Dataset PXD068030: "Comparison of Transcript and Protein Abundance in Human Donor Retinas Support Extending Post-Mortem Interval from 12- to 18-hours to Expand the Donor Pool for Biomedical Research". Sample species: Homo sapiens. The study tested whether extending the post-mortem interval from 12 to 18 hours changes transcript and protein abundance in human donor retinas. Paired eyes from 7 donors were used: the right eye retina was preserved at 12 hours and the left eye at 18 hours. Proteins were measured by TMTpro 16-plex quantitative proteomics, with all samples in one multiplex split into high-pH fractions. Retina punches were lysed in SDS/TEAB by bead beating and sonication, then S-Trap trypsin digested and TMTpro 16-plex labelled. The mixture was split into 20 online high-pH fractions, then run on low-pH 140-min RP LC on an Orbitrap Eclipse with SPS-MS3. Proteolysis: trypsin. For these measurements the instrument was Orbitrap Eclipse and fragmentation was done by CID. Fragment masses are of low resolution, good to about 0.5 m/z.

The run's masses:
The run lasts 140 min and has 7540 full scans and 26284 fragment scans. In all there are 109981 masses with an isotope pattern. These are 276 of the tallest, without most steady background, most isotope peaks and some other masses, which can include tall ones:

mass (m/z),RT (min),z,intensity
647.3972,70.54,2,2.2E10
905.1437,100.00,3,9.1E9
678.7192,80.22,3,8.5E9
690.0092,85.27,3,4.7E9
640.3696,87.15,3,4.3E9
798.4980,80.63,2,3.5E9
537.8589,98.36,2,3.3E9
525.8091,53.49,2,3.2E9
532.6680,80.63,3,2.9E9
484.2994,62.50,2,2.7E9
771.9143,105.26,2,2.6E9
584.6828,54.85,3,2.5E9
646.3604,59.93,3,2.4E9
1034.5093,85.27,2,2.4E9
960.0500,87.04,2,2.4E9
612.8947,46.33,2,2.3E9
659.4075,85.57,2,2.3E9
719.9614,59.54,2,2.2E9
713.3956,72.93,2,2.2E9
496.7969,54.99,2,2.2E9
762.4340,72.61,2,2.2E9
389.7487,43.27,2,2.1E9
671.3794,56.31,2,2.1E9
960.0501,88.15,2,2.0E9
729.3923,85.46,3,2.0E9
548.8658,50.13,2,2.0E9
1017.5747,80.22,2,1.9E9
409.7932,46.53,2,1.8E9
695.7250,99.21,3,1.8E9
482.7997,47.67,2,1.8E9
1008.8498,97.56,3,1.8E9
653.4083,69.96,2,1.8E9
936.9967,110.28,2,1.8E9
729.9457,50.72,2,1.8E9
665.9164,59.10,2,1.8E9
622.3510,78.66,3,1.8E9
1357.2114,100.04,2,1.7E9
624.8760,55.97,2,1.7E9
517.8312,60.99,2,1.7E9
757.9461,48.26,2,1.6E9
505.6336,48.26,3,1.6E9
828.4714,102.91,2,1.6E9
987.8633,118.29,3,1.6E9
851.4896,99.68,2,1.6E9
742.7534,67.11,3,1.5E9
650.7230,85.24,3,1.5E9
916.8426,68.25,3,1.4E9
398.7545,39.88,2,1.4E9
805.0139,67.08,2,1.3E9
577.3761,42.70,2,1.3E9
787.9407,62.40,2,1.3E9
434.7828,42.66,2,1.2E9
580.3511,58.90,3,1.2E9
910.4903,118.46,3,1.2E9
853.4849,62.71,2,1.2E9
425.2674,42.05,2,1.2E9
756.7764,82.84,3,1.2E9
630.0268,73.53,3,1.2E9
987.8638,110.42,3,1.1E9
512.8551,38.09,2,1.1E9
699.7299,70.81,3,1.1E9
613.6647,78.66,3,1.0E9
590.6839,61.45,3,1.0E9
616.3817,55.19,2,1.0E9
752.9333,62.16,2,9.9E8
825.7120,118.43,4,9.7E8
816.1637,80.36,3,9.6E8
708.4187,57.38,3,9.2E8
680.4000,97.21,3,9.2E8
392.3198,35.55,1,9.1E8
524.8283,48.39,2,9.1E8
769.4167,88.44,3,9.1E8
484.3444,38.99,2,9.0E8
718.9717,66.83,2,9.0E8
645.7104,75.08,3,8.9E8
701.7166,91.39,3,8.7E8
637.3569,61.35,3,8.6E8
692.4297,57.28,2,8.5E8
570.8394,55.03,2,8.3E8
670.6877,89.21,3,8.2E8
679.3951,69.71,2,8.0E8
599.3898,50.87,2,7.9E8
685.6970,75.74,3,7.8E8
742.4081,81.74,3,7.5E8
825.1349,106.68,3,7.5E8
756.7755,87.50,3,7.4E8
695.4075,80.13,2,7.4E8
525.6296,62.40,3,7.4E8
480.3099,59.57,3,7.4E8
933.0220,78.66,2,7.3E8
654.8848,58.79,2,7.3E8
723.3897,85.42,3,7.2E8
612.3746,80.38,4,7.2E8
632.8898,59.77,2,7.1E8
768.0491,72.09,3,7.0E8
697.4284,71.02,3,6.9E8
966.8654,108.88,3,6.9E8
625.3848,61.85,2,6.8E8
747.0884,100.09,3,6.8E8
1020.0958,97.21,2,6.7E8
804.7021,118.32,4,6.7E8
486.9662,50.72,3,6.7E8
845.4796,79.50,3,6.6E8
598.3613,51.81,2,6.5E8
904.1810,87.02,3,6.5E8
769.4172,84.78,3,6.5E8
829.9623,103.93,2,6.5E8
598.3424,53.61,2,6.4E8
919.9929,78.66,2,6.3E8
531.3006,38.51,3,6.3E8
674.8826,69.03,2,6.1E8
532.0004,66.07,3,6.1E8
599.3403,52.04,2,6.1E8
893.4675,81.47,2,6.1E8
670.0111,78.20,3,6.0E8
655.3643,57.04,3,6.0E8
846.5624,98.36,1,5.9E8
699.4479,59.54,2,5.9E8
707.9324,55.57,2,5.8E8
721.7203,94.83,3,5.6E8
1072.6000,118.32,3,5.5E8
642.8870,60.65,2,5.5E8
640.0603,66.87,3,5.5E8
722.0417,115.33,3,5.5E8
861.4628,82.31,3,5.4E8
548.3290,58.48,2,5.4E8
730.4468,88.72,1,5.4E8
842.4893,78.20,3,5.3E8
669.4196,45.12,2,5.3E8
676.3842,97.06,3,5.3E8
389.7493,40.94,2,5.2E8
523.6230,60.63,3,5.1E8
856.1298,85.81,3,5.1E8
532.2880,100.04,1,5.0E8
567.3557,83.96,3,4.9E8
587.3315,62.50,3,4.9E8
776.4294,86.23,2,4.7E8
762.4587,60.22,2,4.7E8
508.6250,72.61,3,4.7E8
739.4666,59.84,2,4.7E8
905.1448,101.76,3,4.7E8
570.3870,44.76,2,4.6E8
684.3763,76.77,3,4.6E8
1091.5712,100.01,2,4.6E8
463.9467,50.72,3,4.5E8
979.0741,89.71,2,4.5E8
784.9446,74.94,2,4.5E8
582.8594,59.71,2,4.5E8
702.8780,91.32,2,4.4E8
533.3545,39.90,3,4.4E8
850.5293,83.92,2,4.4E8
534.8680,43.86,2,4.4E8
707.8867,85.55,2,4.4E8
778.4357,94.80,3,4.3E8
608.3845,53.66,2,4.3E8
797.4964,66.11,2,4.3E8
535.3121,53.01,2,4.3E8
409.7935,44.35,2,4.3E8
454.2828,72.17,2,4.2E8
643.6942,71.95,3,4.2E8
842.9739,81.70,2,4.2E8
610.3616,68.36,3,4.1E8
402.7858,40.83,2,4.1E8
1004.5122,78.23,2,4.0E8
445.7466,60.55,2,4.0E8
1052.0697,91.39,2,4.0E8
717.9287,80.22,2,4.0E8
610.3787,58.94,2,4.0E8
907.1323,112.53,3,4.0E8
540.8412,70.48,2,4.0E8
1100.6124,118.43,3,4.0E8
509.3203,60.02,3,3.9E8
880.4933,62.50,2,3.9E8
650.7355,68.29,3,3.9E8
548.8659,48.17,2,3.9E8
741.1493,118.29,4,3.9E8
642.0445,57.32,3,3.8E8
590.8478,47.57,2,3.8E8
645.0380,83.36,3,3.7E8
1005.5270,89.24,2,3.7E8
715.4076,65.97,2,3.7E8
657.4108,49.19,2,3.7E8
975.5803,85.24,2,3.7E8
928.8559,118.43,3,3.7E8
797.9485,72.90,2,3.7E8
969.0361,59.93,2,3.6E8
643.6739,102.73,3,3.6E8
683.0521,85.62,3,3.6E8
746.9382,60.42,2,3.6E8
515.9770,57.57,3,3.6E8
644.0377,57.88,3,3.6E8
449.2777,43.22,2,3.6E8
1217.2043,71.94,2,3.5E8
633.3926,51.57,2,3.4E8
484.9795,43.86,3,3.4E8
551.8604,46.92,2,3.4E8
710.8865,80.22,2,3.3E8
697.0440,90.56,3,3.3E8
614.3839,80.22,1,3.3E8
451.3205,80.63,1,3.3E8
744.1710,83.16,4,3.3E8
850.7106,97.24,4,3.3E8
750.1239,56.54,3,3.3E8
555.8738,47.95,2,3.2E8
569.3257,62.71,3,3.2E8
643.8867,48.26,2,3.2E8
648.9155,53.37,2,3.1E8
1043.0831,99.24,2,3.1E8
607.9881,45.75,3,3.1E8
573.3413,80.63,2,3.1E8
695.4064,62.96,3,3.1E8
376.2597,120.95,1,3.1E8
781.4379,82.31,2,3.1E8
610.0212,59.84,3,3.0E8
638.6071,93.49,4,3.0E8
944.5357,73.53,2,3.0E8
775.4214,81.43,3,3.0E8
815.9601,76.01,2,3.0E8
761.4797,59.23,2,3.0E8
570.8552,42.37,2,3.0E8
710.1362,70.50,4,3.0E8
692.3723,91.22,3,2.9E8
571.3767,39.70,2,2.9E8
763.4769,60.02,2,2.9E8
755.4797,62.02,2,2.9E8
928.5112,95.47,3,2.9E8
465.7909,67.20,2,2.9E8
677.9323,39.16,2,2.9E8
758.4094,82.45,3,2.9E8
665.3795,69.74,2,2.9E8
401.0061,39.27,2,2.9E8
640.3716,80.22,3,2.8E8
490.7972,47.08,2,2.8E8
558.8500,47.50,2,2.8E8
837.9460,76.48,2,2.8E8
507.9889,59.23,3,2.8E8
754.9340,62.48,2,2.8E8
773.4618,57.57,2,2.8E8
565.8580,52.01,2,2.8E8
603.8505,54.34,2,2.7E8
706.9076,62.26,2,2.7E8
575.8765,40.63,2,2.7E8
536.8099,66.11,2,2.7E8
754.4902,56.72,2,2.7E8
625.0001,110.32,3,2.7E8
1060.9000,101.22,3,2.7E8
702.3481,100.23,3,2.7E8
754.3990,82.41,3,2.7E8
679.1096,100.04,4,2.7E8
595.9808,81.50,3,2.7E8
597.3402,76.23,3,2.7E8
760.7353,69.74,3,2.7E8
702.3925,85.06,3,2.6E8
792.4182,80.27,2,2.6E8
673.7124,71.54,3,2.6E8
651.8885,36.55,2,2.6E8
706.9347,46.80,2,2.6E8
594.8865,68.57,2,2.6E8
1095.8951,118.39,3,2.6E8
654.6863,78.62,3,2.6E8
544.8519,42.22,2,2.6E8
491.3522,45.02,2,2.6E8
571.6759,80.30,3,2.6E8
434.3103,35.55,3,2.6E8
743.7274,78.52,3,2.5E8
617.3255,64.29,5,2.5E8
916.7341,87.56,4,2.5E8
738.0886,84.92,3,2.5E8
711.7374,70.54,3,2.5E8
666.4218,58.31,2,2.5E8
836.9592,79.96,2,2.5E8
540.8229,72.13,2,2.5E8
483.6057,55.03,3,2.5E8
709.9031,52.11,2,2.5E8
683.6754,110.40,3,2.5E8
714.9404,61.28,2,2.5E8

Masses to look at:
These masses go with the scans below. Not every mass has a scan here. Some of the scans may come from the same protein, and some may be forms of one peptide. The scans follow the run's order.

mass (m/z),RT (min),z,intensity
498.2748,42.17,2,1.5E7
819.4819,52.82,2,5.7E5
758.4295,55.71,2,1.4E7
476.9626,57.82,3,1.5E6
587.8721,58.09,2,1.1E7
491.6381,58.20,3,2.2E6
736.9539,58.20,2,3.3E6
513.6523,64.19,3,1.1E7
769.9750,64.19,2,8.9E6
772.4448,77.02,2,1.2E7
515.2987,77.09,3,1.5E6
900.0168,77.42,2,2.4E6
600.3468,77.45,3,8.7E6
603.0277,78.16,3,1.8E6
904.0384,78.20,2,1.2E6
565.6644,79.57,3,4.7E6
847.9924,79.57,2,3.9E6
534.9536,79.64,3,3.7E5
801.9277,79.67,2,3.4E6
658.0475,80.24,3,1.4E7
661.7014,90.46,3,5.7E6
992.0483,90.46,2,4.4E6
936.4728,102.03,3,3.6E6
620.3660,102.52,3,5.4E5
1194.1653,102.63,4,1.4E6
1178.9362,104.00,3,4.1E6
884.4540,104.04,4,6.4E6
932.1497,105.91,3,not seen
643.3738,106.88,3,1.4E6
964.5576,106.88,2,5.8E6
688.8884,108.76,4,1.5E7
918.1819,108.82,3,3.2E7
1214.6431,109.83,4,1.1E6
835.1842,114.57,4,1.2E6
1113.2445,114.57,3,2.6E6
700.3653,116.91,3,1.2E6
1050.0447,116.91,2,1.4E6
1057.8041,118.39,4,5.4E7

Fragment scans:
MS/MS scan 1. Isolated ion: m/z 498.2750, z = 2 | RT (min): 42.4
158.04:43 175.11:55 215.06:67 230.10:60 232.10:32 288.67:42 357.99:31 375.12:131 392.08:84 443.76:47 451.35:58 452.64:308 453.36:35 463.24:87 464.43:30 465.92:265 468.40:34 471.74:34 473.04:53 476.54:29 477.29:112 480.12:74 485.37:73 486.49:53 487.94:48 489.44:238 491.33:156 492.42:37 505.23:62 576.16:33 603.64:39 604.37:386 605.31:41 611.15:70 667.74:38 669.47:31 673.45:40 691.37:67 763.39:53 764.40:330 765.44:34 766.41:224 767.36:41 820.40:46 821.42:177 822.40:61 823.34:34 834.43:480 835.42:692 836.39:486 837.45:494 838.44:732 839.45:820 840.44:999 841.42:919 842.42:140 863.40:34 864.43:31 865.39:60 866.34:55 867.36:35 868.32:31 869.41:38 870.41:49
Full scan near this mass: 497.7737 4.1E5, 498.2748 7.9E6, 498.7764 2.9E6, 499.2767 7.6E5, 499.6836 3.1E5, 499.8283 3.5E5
First choice: no reliable match

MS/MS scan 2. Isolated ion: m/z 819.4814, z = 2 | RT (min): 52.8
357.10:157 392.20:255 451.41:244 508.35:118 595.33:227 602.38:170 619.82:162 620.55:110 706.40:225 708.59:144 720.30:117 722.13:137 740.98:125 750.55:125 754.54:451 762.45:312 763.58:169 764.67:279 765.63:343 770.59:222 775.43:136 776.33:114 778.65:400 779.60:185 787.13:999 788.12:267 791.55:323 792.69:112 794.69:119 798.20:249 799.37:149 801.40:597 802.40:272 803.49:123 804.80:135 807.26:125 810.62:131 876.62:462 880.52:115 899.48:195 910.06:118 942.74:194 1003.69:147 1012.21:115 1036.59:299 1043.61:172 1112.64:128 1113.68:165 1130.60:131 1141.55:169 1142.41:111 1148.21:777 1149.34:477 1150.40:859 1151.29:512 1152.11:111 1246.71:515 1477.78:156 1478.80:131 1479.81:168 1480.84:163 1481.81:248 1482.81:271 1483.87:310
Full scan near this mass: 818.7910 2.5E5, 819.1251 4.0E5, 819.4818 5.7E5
First choice: [TMTpro]-SPIC[Carbamidomethyl]PALSGK[TMTpro]
Estimated confidence: firm
Source protein: NAD-dependent protein deacylase sirtuin-5, mitochondrial (SIRT5, Q9NXA8)
Annotated peaks:
392.20	b1
451.41	y1
508.35	y2
595.33	y3
602.38	b3
708.59	y4
762.45	b4
763.58	b4 M+1
810.62	parent-H2O^2
876.62	y6
1036.59	y7
1043.61	b7
1112.64	b8-H2O
1130.60	b8
1246.71	y9

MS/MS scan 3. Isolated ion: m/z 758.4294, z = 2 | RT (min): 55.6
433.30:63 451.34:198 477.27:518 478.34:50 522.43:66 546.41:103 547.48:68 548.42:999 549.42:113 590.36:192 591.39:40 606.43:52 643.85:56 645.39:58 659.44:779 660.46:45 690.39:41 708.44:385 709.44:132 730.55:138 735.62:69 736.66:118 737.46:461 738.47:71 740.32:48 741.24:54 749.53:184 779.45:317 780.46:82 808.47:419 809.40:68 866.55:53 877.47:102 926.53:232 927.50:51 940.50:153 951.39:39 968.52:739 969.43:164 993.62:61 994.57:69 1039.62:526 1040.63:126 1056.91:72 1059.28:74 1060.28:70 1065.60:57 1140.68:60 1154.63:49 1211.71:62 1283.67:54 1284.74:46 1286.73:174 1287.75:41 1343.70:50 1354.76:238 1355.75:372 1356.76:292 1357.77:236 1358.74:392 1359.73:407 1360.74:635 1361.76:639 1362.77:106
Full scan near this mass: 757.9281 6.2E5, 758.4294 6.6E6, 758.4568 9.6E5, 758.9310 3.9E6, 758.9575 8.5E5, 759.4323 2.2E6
First choice: [TMTpro]-GDLFAC[Carbamidomethyl]PK[TMTpro]
Estimated confidence: firm
Source protein: ADP-ribose glycohydrolase OARD1 (OARD1, Q9Y530)
Annotated peaks:
433.30	y1-H2O
451.34	y1
477.27	b2
478.34	b2 M+1
548.42	y2
549.42	y2 M+1
590.36	b3
591.39	b3 M+1
690.39	y3-H2O
708.44	y3
709.44	y3 M+1
737.46	b4
738.47	b4 M+1
749.53	parent-H2O^2
779.45	y4
780.46	y4 M+1
808.47	b5
809.40	b5 M+1
926.53	y5
927.50	y5 M+1
940.50	a6
968.52	b6
969.43	b6 M+1
1039.62	y6
1040.63	y6 M+1
1065.60	b7
1154.63	y7

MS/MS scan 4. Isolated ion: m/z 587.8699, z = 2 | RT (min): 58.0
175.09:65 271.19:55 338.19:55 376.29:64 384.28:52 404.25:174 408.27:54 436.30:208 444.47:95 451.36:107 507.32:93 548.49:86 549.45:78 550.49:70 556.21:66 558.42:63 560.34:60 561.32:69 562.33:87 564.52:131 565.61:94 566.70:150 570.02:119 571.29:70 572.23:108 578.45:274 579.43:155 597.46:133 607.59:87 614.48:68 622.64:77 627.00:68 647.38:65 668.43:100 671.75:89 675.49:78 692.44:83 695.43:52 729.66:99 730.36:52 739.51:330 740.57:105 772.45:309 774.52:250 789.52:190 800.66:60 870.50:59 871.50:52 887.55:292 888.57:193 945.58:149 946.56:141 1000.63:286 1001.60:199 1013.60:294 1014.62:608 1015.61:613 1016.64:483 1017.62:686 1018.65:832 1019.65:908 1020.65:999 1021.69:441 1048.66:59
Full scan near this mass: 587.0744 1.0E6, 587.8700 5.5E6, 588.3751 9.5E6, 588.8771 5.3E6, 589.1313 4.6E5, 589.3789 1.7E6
First choice: [TMTpro]-MAAPVLLR
Estimated confidence: firm
Source protein: Vitamin K epoxide reductase complex subunit 1-like protein 1 (VKORC1L1, Q8N0U8)
Annotated peaks:
175.09	y1
271.19	y2-NH3
384.28	y3-NH3
408.27	a1
436.30	b1
507.32	b2
560.34	b3-H2O
561.32	b3-NH3
578.45	b3
597.46	y5
647.38	a4
668.43	y6
675.49	b4
739.51	y7
740.57	y7 M+1
774.52	b5
870.50	b6-NH3
887.55	b6
888.57	b6 M+1
1000.63	b7
1001.60	b7 M+1

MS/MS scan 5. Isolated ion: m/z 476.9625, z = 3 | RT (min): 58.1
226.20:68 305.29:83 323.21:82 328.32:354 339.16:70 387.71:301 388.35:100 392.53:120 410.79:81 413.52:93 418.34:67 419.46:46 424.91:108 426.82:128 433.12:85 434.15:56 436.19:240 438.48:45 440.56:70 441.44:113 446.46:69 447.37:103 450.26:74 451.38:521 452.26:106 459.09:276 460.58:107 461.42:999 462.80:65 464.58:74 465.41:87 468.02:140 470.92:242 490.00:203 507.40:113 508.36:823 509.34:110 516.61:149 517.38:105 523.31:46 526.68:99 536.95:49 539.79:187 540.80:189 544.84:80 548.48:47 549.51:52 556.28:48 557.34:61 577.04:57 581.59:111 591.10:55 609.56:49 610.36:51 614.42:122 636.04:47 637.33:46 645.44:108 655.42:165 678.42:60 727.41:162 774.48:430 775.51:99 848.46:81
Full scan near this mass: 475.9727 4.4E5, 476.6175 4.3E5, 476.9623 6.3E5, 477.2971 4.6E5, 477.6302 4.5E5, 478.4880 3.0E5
First choice: [TMTpro]-IVQEFGK[TMTpro]
Estimated confidence: firm
Source protein: STAM-binding protein (STAMBP, O95630)
Annotated peaks:
226.20	y1^2
328.32	y3^2
387.71	b4^2
418.34	b1
451.38	y1
452.26	y1 M+1
461.42	b5^2
490.00	b6^2
508.36	y2
509.34	y2 M+1
645.44	b3
655.42	y3
774.48	b4
775.51	b4 M+1

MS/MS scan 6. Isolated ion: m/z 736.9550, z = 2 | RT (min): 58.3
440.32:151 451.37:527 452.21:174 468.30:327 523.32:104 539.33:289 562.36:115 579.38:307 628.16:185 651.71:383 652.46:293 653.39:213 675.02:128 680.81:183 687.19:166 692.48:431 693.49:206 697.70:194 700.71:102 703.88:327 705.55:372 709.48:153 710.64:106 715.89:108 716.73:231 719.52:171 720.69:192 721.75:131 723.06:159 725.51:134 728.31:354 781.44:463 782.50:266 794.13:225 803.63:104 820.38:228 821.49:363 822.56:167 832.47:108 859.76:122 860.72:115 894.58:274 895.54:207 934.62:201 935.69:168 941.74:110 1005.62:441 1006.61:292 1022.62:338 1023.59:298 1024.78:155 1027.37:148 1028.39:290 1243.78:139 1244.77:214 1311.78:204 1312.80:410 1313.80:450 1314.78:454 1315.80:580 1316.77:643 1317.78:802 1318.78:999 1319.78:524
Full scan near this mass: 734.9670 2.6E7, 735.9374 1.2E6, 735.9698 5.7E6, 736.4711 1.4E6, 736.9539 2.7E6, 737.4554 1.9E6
First choice: [TMTpro]-YALELQK[TMTpro]
Estimated confidence: firm
Source protein: Alkaline phosphatase, tissue-nonspecific isozyme (ALPL, P05186)
Annotated peaks:
440.32	a1
451.37	y1
452.21	y1 M+1
468.30	b1
539.33	b2
562.36	y2-NH3
579.38	y2
692.48	y3
693.49	y3 M+1
728.31	parent-H2O^2
781.44	b4
782.50	b4 M+1
821.49	y4
822.56	y4 M+1
894.58	b5
934.62	y5
1005.62	y6
1006.61	y6 M+1
1022.62	b6

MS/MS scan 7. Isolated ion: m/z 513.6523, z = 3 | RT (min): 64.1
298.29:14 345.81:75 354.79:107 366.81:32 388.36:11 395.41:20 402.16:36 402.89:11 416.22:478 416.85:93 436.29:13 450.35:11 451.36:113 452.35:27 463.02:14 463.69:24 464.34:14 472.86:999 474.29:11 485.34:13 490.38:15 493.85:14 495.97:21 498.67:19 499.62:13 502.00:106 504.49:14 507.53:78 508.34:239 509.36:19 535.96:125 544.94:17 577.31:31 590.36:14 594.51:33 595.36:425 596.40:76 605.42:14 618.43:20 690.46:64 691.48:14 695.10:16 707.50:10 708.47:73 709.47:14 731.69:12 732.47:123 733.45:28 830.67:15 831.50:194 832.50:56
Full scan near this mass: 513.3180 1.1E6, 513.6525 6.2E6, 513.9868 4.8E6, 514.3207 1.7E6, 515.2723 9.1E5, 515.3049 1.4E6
First choice: [TMTpro]-ALENVLSGK[TMTpro]
Estimated confidence: firm
Source protein: NADH dehydrogenase [ubiquinone] 1 alpha subcomplex subunit 2 (NDUFA2, O43678)
Annotated peaks:
345.81	y4-H2O^2
354.79	y4^2
366.81	b4^2
416.22	b5^2
451.36	y1
472.86	b6^2
508.34	y2
509.36	y2 M+1
535.96	b8-H2O^2
577.31	y3-H2O
595.36	y3
596.40	y3 M+1
618.43	b3
690.46	y4-H2O
691.48	y4-H2O M+1
708.47	y4
709.47	y4 M+1
732.47	b4
733.45	b4 M+1
831.50	b5
832.50	b5 M+1

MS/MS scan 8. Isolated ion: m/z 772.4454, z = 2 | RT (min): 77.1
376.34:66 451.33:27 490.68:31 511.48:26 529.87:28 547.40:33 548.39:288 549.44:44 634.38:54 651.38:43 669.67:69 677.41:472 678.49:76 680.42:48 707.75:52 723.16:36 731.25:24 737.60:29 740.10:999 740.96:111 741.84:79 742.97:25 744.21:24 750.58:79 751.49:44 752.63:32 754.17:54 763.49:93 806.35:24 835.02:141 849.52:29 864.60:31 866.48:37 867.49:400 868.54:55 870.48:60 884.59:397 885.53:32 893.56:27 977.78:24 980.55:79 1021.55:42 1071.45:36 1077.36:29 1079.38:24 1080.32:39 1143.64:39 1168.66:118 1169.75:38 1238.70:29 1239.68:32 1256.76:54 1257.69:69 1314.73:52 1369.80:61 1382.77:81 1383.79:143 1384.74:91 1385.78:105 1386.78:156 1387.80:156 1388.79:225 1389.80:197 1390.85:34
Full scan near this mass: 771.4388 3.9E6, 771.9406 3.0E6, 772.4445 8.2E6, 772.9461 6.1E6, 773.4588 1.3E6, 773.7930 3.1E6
First choice: [TMTpro]-AFQTDLYLLR
Estimated confidence: firm
Source protein: BBSome complex member BBS1 (BBS1, Q8NFJ9)
Annotated peaks:
376.34	b1
511.48	y8^2
547.40	y4-NH3
634.38	b3-NH3
651.38	b3
677.41	y5
678.49	y5 M+1
763.49	parent-H2O^2
849.52	b5-H2O
867.49	b5
868.54	b5 M+1
893.56	y7
980.55	b6
1021.55	y8
1143.64	b7
1168.66	y9
1169.75	y9 M+1
1238.70	b8-H2O
1239.68	b8-NH3
1256.76	b8
1369.80	b9

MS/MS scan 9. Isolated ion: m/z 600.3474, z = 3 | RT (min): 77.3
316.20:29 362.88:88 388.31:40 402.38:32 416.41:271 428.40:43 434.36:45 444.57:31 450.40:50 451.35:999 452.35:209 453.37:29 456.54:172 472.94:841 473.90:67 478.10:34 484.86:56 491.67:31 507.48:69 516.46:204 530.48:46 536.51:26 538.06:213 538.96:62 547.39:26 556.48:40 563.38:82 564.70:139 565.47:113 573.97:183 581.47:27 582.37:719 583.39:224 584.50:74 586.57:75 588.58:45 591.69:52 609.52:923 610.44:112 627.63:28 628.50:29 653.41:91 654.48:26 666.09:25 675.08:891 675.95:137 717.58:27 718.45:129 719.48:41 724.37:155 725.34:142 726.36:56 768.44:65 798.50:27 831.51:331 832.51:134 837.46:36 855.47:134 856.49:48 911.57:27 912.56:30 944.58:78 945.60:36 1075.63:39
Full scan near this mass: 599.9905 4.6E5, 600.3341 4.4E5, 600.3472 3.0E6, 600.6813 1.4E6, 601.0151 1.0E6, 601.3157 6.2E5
First choice: [TMTpro]-EIGNIISDAMK[TMTpro]
Estimated confidence: firm
Source protein: 60 kDa heat shock protein, mitochondrial (HSPD1, P10809)
Annotated peaks:
416.41	b5^2
428.40	y5^2
451.35	y1
452.35	y1 M+1
472.94	b6^2
484.86	y6^2
516.46	b7^2
547.39	b2
573.97	b8^2
582.37	y2
583.39	y2 M+1
609.52	b9^2
653.41	y3
654.48	y3 M+1
675.08	b10^2
718.45	b4
719.48	b4 M+1
768.44	y4
831.51	b5
832.51	b5 M+1
837.46	y5-H2O
855.47	y5
856.49	y5 M+1
944.58	b6
945.60	b6 M+1

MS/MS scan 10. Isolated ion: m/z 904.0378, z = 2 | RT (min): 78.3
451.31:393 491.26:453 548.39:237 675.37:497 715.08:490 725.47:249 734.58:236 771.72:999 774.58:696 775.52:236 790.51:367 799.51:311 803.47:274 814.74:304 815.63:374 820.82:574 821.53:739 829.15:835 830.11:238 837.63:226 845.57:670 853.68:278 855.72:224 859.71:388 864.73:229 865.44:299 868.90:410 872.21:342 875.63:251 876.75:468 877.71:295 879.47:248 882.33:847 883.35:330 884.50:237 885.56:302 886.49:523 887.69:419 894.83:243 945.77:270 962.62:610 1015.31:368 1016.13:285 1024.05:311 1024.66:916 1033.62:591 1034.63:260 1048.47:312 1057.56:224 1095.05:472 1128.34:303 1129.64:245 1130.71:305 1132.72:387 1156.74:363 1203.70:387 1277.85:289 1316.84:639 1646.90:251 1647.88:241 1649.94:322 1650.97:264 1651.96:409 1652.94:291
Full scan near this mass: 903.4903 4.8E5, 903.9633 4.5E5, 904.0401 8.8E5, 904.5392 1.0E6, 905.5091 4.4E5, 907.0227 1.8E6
First choice: [TMTpro]-ADLAVAPLTITYVR
Estimated confidence: firm
Source protein: Glutamate receptor ionotropic, kainate 1 (GRIK1, P39086)
Annotated peaks:
491.26	b2
675.37	b4
774.58	b5
775.52	b5 M+1
845.57	b6
865.44	y7
894.83	parent-H2O^2
962.62	y8
1033.62	y9
1034.63	y9 M+1
1132.72	y10
1156.74	b9
1203.70	y11
1316.84	y12

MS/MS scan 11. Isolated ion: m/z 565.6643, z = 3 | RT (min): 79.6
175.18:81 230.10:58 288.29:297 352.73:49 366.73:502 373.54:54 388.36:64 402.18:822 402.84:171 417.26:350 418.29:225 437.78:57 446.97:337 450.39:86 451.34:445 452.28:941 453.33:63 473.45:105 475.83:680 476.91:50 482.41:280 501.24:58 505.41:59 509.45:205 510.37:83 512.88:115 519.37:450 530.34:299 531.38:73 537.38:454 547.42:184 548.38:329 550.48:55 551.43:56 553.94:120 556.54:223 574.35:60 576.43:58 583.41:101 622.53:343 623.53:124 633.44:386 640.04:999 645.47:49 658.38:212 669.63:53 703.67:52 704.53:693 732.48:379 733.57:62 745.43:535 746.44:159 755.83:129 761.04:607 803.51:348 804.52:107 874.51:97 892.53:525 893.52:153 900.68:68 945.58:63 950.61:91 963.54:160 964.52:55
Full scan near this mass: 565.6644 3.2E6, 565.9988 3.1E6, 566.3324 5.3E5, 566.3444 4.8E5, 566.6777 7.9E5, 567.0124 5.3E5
First choice: [TMTpro]-SLAGVAFSQLELR
Estimated confidence: firm
Source protein: Leucine-rich repeat, immunoglobulin-like domain and transmembrane domain-containing protein 1 (LRIT1, Q9P2V4)
Annotated peaks:
175.18	y1
288.29	y2
402.18	b6^2
417.26	y3
437.78	y7-H2O^2
446.97	y7^2
473.45	y8-H2O^2
475.83	b7^2
482.41	y8^2
505.41	b2
519.37	b8^2
530.34	y4
531.38	y4 M+1
548.38	a3
551.43	y10-H2O^2
574.35	b9-H2O^2
576.43	b3
583.41	b9^2
633.44	b4
640.04	b10^2
658.38	y5
704.53	b11^2
732.48	b5
733.57	b5 M+1
745.43	y6
746.44	y6 M+1
761.04	b12^2
803.51	b6
804.52	b6 M+1
874.51	y7-H2O
892.53	y7
893.52	y7 M+1
945.58	y8-H2O
950.61	b7
963.54	y8
964.52	y8 M+1

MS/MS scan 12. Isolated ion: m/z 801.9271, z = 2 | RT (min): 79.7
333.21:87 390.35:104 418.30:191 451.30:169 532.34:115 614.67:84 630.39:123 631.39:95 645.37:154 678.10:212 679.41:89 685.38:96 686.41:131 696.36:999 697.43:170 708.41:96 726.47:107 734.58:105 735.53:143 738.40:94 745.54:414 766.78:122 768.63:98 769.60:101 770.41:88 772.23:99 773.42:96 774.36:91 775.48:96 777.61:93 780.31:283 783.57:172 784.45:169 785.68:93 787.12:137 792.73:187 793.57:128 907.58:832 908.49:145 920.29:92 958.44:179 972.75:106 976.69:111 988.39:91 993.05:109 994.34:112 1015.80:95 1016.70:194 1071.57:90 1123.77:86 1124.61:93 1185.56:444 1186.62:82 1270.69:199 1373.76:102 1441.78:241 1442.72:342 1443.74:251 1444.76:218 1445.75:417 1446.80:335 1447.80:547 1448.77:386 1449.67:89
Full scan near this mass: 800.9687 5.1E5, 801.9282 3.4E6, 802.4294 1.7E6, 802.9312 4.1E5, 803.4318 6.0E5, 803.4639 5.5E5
First choice: [TMTpro]-INLFDSFEASR
Estimated confidence: firm
Source protein: Glutamate receptor ionotropic, kainate 1 (GRIK1, P39086)
Annotated peaks:
333.21	y3
390.35	a1
418.30	b1
532.34	b2
645.37	b3
696.36	y6
697.43	y6 M+1
775.48	b4-NH3
907.58	b5
908.49	b5 M+1
958.44	y8
1071.57	y9
1124.61	b7-NH3
1185.56	y10
1186.62	y10 M+1
1270.69	b8

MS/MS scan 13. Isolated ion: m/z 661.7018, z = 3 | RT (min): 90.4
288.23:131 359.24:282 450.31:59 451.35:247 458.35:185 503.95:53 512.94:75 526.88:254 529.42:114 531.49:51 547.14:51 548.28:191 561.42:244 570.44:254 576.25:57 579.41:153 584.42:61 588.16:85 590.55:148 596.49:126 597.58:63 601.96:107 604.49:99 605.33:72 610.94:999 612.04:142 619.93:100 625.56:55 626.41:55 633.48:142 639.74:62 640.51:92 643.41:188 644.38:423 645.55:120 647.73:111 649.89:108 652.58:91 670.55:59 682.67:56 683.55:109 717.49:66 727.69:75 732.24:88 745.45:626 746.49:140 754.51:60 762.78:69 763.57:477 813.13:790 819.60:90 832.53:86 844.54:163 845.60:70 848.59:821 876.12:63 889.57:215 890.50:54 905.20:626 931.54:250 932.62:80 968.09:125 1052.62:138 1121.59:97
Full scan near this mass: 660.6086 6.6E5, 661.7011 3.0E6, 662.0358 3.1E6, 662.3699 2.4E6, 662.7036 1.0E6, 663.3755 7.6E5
First choice: [TMTpro]-LWLDGYSVTDAVALR
Estimated confidence: firm
Source protein: Acidic fibroblast growth factor intracellular-binding protein (FIBP, O43427)
Annotated peaks:
288.23	y2
359.24	y3
458.35	y4
529.42	y5
548.28	y10^2
561.42	b7-H2O^2
570.44	b7^2
576.25	y11^2
604.49	b2
610.94	b8-H2O^2
619.93	b8^2
626.41	y6-H2O
644.38	y6
645.55	y6 M+1
670.55	b9^2
717.49	b3
745.45	y7
746.49	y7 M+1
754.51	b11-H2O^2
763.57	b11^2
813.13	b12^2
832.53	b4
844.54	y8
845.60	y8 M+1
848.59	b13^2
889.57	b5
890.50	b5 M+1
905.20	b14^2
931.54	y9
932.62	y9 M+1
1052.62	b6
1121.59	b7-H2O

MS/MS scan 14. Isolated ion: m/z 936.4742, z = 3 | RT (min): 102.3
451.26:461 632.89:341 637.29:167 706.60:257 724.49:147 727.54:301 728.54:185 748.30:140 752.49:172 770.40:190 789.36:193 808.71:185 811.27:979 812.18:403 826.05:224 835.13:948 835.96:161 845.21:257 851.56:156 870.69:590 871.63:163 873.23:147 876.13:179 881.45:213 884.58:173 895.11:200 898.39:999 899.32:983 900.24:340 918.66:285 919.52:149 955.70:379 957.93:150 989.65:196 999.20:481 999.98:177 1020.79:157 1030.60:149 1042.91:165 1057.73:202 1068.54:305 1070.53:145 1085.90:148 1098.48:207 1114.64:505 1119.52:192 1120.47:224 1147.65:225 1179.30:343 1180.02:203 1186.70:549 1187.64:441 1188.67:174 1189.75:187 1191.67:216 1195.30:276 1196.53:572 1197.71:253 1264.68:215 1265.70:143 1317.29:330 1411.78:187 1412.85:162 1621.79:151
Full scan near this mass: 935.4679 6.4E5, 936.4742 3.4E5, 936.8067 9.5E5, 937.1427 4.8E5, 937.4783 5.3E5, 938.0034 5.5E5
First choice: [TMTpro]-VSEQFQQLFQEAGISC[Carbamidomethyl]TDFIR
Estimated confidence: good
Source protein: Methionine--tRNA ligase, mitochondrial (MARS2, Q96GW9)
Annotated peaks:
748.30	b4
770.40	b10^2
811.27	y6
812.18	y6 M+1
826.05	b11-H2O^2
835.13	b11^2
870.69	b12^2
881.45	y7-NH3
898.39	y7
955.70	b14^2
999.20	b15^2
1030.60	y17^2
1068.54	y9
1264.68	b8
1265.70	b8 M+1
1317.29	b20^2
1411.78	b9
1412.85	b9 M+1

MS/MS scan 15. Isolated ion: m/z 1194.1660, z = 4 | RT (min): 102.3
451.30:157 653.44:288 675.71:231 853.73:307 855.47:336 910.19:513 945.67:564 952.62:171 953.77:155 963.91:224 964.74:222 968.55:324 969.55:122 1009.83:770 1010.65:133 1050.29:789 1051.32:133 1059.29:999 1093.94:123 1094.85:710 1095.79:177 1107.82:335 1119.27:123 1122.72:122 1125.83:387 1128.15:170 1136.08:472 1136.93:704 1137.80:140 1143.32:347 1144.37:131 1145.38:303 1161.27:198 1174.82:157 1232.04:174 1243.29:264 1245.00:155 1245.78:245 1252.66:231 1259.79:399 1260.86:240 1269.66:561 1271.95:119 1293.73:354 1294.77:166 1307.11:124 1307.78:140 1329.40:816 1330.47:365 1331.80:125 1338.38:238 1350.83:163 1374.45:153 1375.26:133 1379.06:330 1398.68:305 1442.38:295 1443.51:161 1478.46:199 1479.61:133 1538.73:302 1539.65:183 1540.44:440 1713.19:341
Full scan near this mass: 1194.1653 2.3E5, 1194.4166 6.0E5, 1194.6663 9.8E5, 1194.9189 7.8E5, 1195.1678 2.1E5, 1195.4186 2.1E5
Relative to scan 9, this peptide measures about 2974.61 Da heavier. The peaks in common include that scan's y1, y3 and y5.
First choice: [TMTpro]-QSK[TMTpro]PVTTPEEIAQVATISAN[Deamidated]GDK[TMTpro]EIGNIISDAMK[TMTpro]
Estimated confidence: good
Source protein: 60 kDa heat shock protein, mitochondrial (HSPD1, P10809)
Annotated peaks:
451.30	y1
653.44	y3
853.73	b10^2
855.47	y5
910.19	b11^2
945.67	b12^2
952.62	b3
968.55	y6
969.55	y6 M+1
1009.83	b13^2
1059.29	b14^2
1094.85	b15^2
1107.82	y15^2
1143.32	y16^2
1145.38	b16^2
1174.82	b25^3
1243.29	y18^2
1252.66	y9
1269.66	b28^3
1271.95	b19-H2O^2
1293.73	y19^2
1307.11	b29^3
1329.40	y20^2
1338.38	b20^2
1350.83	b7
1374.45	b31^3
1379.06	y21^2
1478.46	y23^2

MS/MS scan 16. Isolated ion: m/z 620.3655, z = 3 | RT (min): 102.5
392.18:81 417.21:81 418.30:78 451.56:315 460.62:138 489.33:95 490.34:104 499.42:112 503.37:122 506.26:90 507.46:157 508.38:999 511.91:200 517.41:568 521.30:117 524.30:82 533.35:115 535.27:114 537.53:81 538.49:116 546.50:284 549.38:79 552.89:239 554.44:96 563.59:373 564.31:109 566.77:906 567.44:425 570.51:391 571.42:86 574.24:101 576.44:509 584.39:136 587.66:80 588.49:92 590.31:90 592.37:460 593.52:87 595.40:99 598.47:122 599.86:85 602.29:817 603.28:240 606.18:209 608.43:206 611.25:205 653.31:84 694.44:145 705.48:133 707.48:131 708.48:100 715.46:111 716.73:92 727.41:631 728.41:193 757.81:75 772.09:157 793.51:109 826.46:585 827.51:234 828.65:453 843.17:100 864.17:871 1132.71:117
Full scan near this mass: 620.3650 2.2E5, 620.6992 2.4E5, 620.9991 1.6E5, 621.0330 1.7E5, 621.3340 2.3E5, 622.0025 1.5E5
First choice: [TMTpro]-ISSIQSIVPALEIAN
Estimated confidence: good
Source protein: 60 kDa heat shock protein, mitochondrial (HSPD1, P10809)
Annotated peaks:
508.38	b7-H2O^2
517.41	b7^2
564.31	a3
566.77	b8^2
592.37	b3
593.52	b3 M+1
705.48	b4
707.48	b11^2
727.41	y7
728.41	y7 M+1
772.09	b12^2
826.46	y8
827.51	y8 M+1
828.65	b13^2
864.17	b14^2
1132.71	b8

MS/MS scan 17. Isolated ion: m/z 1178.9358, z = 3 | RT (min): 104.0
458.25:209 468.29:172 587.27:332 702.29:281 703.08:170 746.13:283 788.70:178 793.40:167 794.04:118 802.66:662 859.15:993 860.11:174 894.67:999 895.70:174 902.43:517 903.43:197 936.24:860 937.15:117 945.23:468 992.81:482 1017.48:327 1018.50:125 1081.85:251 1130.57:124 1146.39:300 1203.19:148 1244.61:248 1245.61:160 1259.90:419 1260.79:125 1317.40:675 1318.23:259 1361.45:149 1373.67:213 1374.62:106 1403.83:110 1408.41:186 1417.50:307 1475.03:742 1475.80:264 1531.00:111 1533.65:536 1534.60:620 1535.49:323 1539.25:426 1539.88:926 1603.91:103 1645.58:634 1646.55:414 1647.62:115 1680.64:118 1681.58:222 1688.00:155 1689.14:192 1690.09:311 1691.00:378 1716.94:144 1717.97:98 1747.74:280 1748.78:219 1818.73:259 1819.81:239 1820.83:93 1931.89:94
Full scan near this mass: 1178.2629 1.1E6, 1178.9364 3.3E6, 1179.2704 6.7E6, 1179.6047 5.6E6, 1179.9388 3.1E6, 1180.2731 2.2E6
First choice: [TMTpro]-YPNK[TMTpro]YESIIATLC[Carbamidomethyl]ENLDSLDEPDAR
Estimated confidence: firm
Source protein: AP-2 complex subunit beta (AP2B1, P63010)
Annotated peaks:
458.25	y4
468.29	b1
587.27	y5
702.29	y6
746.13	b7^2
802.66	b8^2
859.15	b9^2
894.67	b10^2
902.43	y8
903.43	y8 M+1
945.23	b11^2
992.81	b12-H2O^2
1017.48	y9
1018.50	y9 M+1
1081.85	b13^2
1130.57	y10
1146.39	b14^2
1203.19	b15^2
1244.61	y11
1245.61	y11 M+1
1259.90	b16^2
1317.40	b17^2
1373.67	y12
1374.62	y12 M+1
1403.83	b6
1408.41	b19-H2O^2
1417.50	b19^2
1475.03	b20^2
1533.65	y13
1534.60	y24^2
1539.25	b21^2
1603.91	b8
1645.58	b23^2
1716.94	b9
1717.97	b9 M+1
1747.74	y15
1748.78	y15 M+1
1818.73	y16
1819.81	y16 M+1
1931.89	y17

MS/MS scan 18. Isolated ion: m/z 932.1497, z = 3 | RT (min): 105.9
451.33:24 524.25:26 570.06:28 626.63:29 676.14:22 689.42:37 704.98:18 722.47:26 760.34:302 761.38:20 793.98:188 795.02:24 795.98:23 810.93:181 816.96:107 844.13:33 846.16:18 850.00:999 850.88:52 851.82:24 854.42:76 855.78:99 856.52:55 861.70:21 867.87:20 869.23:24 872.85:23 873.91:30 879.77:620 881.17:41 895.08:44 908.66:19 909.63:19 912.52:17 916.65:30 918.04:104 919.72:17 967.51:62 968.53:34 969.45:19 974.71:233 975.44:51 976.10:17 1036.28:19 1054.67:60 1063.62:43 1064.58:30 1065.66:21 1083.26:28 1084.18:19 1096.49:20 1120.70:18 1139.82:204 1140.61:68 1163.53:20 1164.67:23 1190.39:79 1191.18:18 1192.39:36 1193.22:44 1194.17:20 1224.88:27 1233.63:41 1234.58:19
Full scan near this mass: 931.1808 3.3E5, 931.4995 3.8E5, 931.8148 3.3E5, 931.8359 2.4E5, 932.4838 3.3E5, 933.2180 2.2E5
First choice: no reliable match

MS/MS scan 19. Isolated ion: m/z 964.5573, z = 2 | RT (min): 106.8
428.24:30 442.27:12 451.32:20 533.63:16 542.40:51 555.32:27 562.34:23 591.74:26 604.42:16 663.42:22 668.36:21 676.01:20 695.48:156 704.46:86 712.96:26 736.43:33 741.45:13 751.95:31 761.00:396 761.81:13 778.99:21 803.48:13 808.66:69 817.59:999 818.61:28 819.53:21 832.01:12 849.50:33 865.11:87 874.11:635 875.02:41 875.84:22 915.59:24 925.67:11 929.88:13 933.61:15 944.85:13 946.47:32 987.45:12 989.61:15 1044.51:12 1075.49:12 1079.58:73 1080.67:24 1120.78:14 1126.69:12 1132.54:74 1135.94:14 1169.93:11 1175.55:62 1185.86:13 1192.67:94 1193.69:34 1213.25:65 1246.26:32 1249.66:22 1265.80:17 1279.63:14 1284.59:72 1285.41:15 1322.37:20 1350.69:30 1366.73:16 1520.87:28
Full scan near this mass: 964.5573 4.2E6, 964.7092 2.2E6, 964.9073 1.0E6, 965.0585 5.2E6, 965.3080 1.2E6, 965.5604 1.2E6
First choice: [TMTpro]-TGVTGPYVLGTGLILY
Estimated confidence: firm
Source protein: ATP synthase peripheral stalk subunit b, mitochondrial (ATP5PB, P24539)
Annotated peaks:
562.34	b3
663.42	b4
736.43	y7
817.59	b6
818.61	b6 M+1
849.50	y8
1079.58	b8
1080.67	b8 M+1
1192.67	b9
1193.69	b9 M+1
1249.66	b10
1350.69	b11
1520.87	b13

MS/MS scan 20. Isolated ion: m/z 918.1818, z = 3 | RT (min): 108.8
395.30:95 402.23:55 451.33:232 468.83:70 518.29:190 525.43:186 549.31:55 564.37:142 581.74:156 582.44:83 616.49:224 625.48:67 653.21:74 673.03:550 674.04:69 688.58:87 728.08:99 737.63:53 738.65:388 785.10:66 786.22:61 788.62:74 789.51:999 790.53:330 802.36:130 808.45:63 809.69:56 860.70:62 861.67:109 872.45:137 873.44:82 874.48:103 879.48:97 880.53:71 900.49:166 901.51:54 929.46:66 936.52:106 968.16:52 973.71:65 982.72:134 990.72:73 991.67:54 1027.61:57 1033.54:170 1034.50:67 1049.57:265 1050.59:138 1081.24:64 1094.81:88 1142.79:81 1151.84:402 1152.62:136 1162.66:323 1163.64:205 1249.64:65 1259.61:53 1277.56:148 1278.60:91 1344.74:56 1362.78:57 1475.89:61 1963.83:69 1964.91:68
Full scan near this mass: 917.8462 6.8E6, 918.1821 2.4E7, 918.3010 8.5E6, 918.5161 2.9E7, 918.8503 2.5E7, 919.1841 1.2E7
First choice: [TMTpro]-MITSAAGIISLLDEDEPQLK[TMTpro]
Estimated confidence: firm
Source protein: 26S proteasome non-ATPase regulatory subunit 1 (PSMD1, Q99460)
Annotated peaks:
395.30	y4^2
451.33	y1
468.83	b7^2
525.43	b8^2
549.31	b2
564.37	y2
581.74	y7^2 or b9^2
616.49	b10-H2O^2
625.48	b10^2
673.03	b11-H2O^2
738.65	b12^2
789.51	y4
790.53	y4 M+1
808.45	b5
860.70	b14^2
879.48	b6
936.52	b7
982.72	b16^2
1033.54	y6
1034.50	y6 M+1
1049.57	b8
1050.59	b8 M+1
1142.79	b19-H2O^2
1151.84	b19^2
1162.66	b9 or y7
1249.64	b10
1259.61	y8-H2O
1277.56	y8
1278.60	y8 M+1
1344.74	b11-H2O
1362.78	b11
1475.89	b12

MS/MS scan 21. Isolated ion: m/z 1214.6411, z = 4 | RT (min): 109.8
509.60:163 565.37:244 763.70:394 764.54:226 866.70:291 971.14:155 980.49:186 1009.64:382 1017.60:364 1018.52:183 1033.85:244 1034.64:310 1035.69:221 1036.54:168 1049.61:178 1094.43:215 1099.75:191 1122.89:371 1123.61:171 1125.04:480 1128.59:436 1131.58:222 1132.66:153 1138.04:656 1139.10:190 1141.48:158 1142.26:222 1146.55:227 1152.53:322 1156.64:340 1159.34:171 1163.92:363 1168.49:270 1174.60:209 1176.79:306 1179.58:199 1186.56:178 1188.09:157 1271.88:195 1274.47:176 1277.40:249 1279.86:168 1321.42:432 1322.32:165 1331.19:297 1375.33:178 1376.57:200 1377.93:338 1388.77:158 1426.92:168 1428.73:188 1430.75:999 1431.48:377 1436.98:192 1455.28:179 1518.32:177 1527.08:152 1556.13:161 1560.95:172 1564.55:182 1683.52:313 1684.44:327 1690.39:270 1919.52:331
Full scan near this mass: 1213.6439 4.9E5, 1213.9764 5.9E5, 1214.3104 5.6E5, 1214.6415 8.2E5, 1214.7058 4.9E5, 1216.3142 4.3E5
First choice: [TMTpro]-DLIADSNPM[Oxidation]VVANAVAALSEISESHPNSNLLDLNPQNINK[TMTpro] as its M+3 isotope
Estimated confidence: tentative
Source protein: AP-2 complex subunit beta (AP2B1, P63010), if the peptide is right
Annotated peaks:
509.60	y6^2
565.37	y2
1017.60	y6
1018.52	y6 M+1
1131.58	y7
1132.66	y7 M+1
1375.33	y22-H2O^2
1376.57	b10

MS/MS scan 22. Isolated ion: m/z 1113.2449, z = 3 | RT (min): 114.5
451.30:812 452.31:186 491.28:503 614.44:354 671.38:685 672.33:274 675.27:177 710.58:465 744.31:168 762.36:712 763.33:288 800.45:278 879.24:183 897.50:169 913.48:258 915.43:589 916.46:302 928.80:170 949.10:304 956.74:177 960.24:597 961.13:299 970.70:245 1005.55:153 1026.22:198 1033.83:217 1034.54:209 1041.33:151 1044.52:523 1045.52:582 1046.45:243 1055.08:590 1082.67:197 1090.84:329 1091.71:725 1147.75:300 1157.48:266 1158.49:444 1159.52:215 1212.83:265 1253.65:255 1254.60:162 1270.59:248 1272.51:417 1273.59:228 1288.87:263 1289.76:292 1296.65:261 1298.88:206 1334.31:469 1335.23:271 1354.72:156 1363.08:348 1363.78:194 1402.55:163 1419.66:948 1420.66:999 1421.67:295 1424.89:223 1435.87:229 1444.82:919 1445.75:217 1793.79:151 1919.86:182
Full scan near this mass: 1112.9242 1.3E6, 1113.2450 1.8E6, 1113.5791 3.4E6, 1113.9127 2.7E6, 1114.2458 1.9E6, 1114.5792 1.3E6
First choice: [TMTpro]-GEPSSPGELNFPYLFQLLEDEGYK[TMTpro]
Estimated confidence: firm
Source protein: Putative hydroxypyruvate isomerase (HYI, Q5T013)
Annotated peaks:
451.30	y1
452.31	y1 M+1
491.28	b2
614.44	y2
671.38	y3
672.33	y3 M+1
675.27	b4
710.58	b11^2
744.31	b5-H2O
762.36	b5
763.33	b5 M+1
800.45	y4
915.43	y5
960.24	y13^2
970.70	b15^2
1033.83	y14^2
1034.54	b16^2
1044.52	y6
1045.52	b8
1046.45	b8 M+1
1090.84	y15^2 or b17^2
1147.75	b18^2
1157.48	y7
1158.49	b9
1159.52	b9 M+1
1253.65	y8-NH3
1270.59	y8
1272.51	b10
1273.59	b10 M+1
1288.87	y19^2
1334.31	b21^2
1363.08	b22^2
1419.66	b11
1420.66	b11 M+1

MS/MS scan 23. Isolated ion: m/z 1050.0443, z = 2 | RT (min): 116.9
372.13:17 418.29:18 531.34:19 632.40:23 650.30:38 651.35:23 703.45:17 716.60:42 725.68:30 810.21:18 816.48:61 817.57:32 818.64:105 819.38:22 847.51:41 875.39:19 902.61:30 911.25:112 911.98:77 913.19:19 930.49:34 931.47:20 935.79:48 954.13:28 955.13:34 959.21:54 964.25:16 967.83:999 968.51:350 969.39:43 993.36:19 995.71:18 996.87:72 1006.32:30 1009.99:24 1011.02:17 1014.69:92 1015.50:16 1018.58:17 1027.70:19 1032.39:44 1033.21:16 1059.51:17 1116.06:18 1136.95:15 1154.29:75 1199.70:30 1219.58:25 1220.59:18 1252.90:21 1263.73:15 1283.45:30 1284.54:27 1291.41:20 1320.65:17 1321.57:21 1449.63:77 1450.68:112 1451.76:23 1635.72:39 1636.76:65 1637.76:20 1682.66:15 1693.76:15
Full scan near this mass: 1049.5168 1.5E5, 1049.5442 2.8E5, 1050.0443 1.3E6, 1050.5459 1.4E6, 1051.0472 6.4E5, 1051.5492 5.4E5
First choice: [TMTpro]-LLTALNEC[Carbamidomethyl]TEWGQIF
Estimated confidence: good
Source protein: AP-2 complex subunit beta (AP2B1, P63010) (or a close relative)
Annotated peaks:
632.40	b3
650.30	y5
816.48	b5
817.57	b5 M+1
902.61	a6
930.49	b6
931.47	b6 M+1
1059.51	b7
1219.58	b8
1220.59	b8 M+1
1283.45	y10
1284.54	y10 M+1
1320.65	b9
1450.68	y12-NH3
1451.76	y12-NH3 M+1
1635.72	b11

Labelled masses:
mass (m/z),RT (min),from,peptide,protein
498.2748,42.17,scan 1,unlabelled,-
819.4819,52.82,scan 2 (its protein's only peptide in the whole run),[TMTpro]-SPIC[Carbamidomethyl]PALSGK[TMTpro],SIRT5 (rests on one peptide)
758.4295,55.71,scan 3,[TMTpro]-GDLFAC[Carbamidomethyl]PK[TMTpro],OARD1
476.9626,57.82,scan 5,[TMTpro]-IVQEFGK[TMTpro],STAMBP
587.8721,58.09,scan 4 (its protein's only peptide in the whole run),[TMTpro]-MAAPVLLR,VKORC1L1 (rests on one peptide)
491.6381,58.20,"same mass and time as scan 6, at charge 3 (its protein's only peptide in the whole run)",[TMTpro]-YALELQK[TMTpro],ALPL (rests on one peptide)
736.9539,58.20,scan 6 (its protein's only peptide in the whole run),[TMTpro]-YALELQK[TMTpro],ALPL (rests on one peptide)
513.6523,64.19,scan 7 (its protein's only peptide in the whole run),[TMTpro]-ALENVLSGK[TMTpro],NDUFA2 (rests on one peptide)
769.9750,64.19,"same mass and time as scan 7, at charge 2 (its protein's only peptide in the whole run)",[TMTpro]-ALENVLSGK[TMTpro],NDUFA2 (rests on one peptide)
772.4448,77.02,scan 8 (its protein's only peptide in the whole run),[TMTpro]-AFQTDLYLLR,BBS1 (rests on one peptide)
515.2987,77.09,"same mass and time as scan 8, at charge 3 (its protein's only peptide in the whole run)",[TMTpro]-AFQTDLYLLR,BBS1 (rests on one peptide)
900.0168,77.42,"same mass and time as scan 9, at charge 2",[TMTpro]-EIGNIISDAMK[TMTpro],HSPD1
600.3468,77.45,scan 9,[TMTpro]-EIGNIISDAMK[TMTpro],HSPD1
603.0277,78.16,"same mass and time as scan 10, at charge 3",[TMTpro]-ADLAVAPLTITYVR,GRIK1
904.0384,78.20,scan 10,[TMTpro]-ADLAVAPLTITYVR,GRIK1
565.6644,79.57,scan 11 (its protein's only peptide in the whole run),[TMTpro]-SLAGVAFSQLELR,LRIT1 (rests on one peptide)
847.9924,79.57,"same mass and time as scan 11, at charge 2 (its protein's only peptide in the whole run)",[TMTpro]-SLAGVAFSQLELR,LRIT1 (rests on one peptide)
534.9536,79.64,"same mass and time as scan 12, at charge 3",[TMTpro]-INLFDSFEASR,GRIK1
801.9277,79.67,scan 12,[TMTpro]-INLFDSFEASR,GRIK1
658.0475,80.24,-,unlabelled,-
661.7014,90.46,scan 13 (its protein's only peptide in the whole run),[TMTpro]-LWLDGYSVTDAVALR,FIBP (rests on one peptide)
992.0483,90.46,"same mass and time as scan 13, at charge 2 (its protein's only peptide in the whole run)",[TMTpro]-LWLDGYSVTDAVALR,FIBP (rests on one peptide)
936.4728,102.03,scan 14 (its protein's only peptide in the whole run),[TMTpro]-VSEQFQQLFQEAGISC[Carbamidomethyl]TDFIR,MARS2 (rests on one peptide)
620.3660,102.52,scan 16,[TMTpro]-ISSIQSIVPALEIAN,HSPD1
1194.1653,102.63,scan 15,[TMTpro]-QSK[TMTpro]PVTTPEEIAQVATISAN[Deamidated]GDK[TMTpro]EIGNIISDAMK[TMTpro],HSPD1
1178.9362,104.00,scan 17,[TMTpro]-YPNK[TMTpro]YESIIATLC[Carbamidomethyl]ENLDSLDEPDAR,AP2B1
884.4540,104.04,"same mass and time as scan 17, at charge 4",[TMTpro]-YPNK[TMTpro]YESIIATLC[Carbamidomethyl]ENLDSLDEPDAR,AP2B1
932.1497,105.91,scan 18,unlabelled,-
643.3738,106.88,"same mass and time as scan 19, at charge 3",[TMTpro]-TGVTGPYVLGTGLILY,ATP5PB
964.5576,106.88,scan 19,[TMTpro]-TGVTGPYVLGTGLILY,ATP5PB
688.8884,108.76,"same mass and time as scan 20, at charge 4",[TMTpro]-MITSAAGIISLLDEDEPQLK[TMTpro],PSMD1
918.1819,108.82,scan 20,[TMTpro]-MITSAAGIISLLDEDEPQLK[TMTpro],PSMD1
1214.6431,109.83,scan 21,[TMTpro]-DLIADSNPM[Oxidation]VVANAVAALSEISESHPNSNLLDLNPQNINK[TMTpro] as its M+3 isotope (only a guess),"AP2B1, if the peptide is right"
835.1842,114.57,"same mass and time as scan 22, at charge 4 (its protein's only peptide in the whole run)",[TMTpro]-GEPSSPGELNFPYLFQLLEDEGYK[TMTpro],HYI (rests on one peptide)
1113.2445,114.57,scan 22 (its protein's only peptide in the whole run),[TMTpro]-GEPSSPGELNFPYLFQLLEDEGYK[TMTpro],HYI (rests on one peptide)
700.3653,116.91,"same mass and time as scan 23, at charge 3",[TMTpro]-LLTALNEC[Carbamidomethyl]TEWGQIF,AP2B1 (or a close relative)
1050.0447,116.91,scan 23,[TMTpro]-LLTALNEC[Carbamidomethyl]TEWGQIF,AP2B1 (or a close relative)
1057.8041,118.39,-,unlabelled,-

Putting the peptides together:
- Scans 9, 15 and 16: 3 peptides of 60 kDa heat shock protein, mitochondrial (HSPD1, P10809). These scans cover residues 158-191 and 251-265 of its 573 residues.
- Scans 10 and 12: 2 peptides of Glutamate receptor ionotropic, kainate 1 (GRIK1, P39086). These scans cover residues 84-94 and 525-538 of its 918 residues.
- Scans 17 and 23: 2 peptides of AP-2 complex subunit beta (AP2B1, P63010). These scans cover residues 207-221 and 421-445 of its 937 residues. 1 of the peptides could also come from a close relative. Scan 21 may belong here too.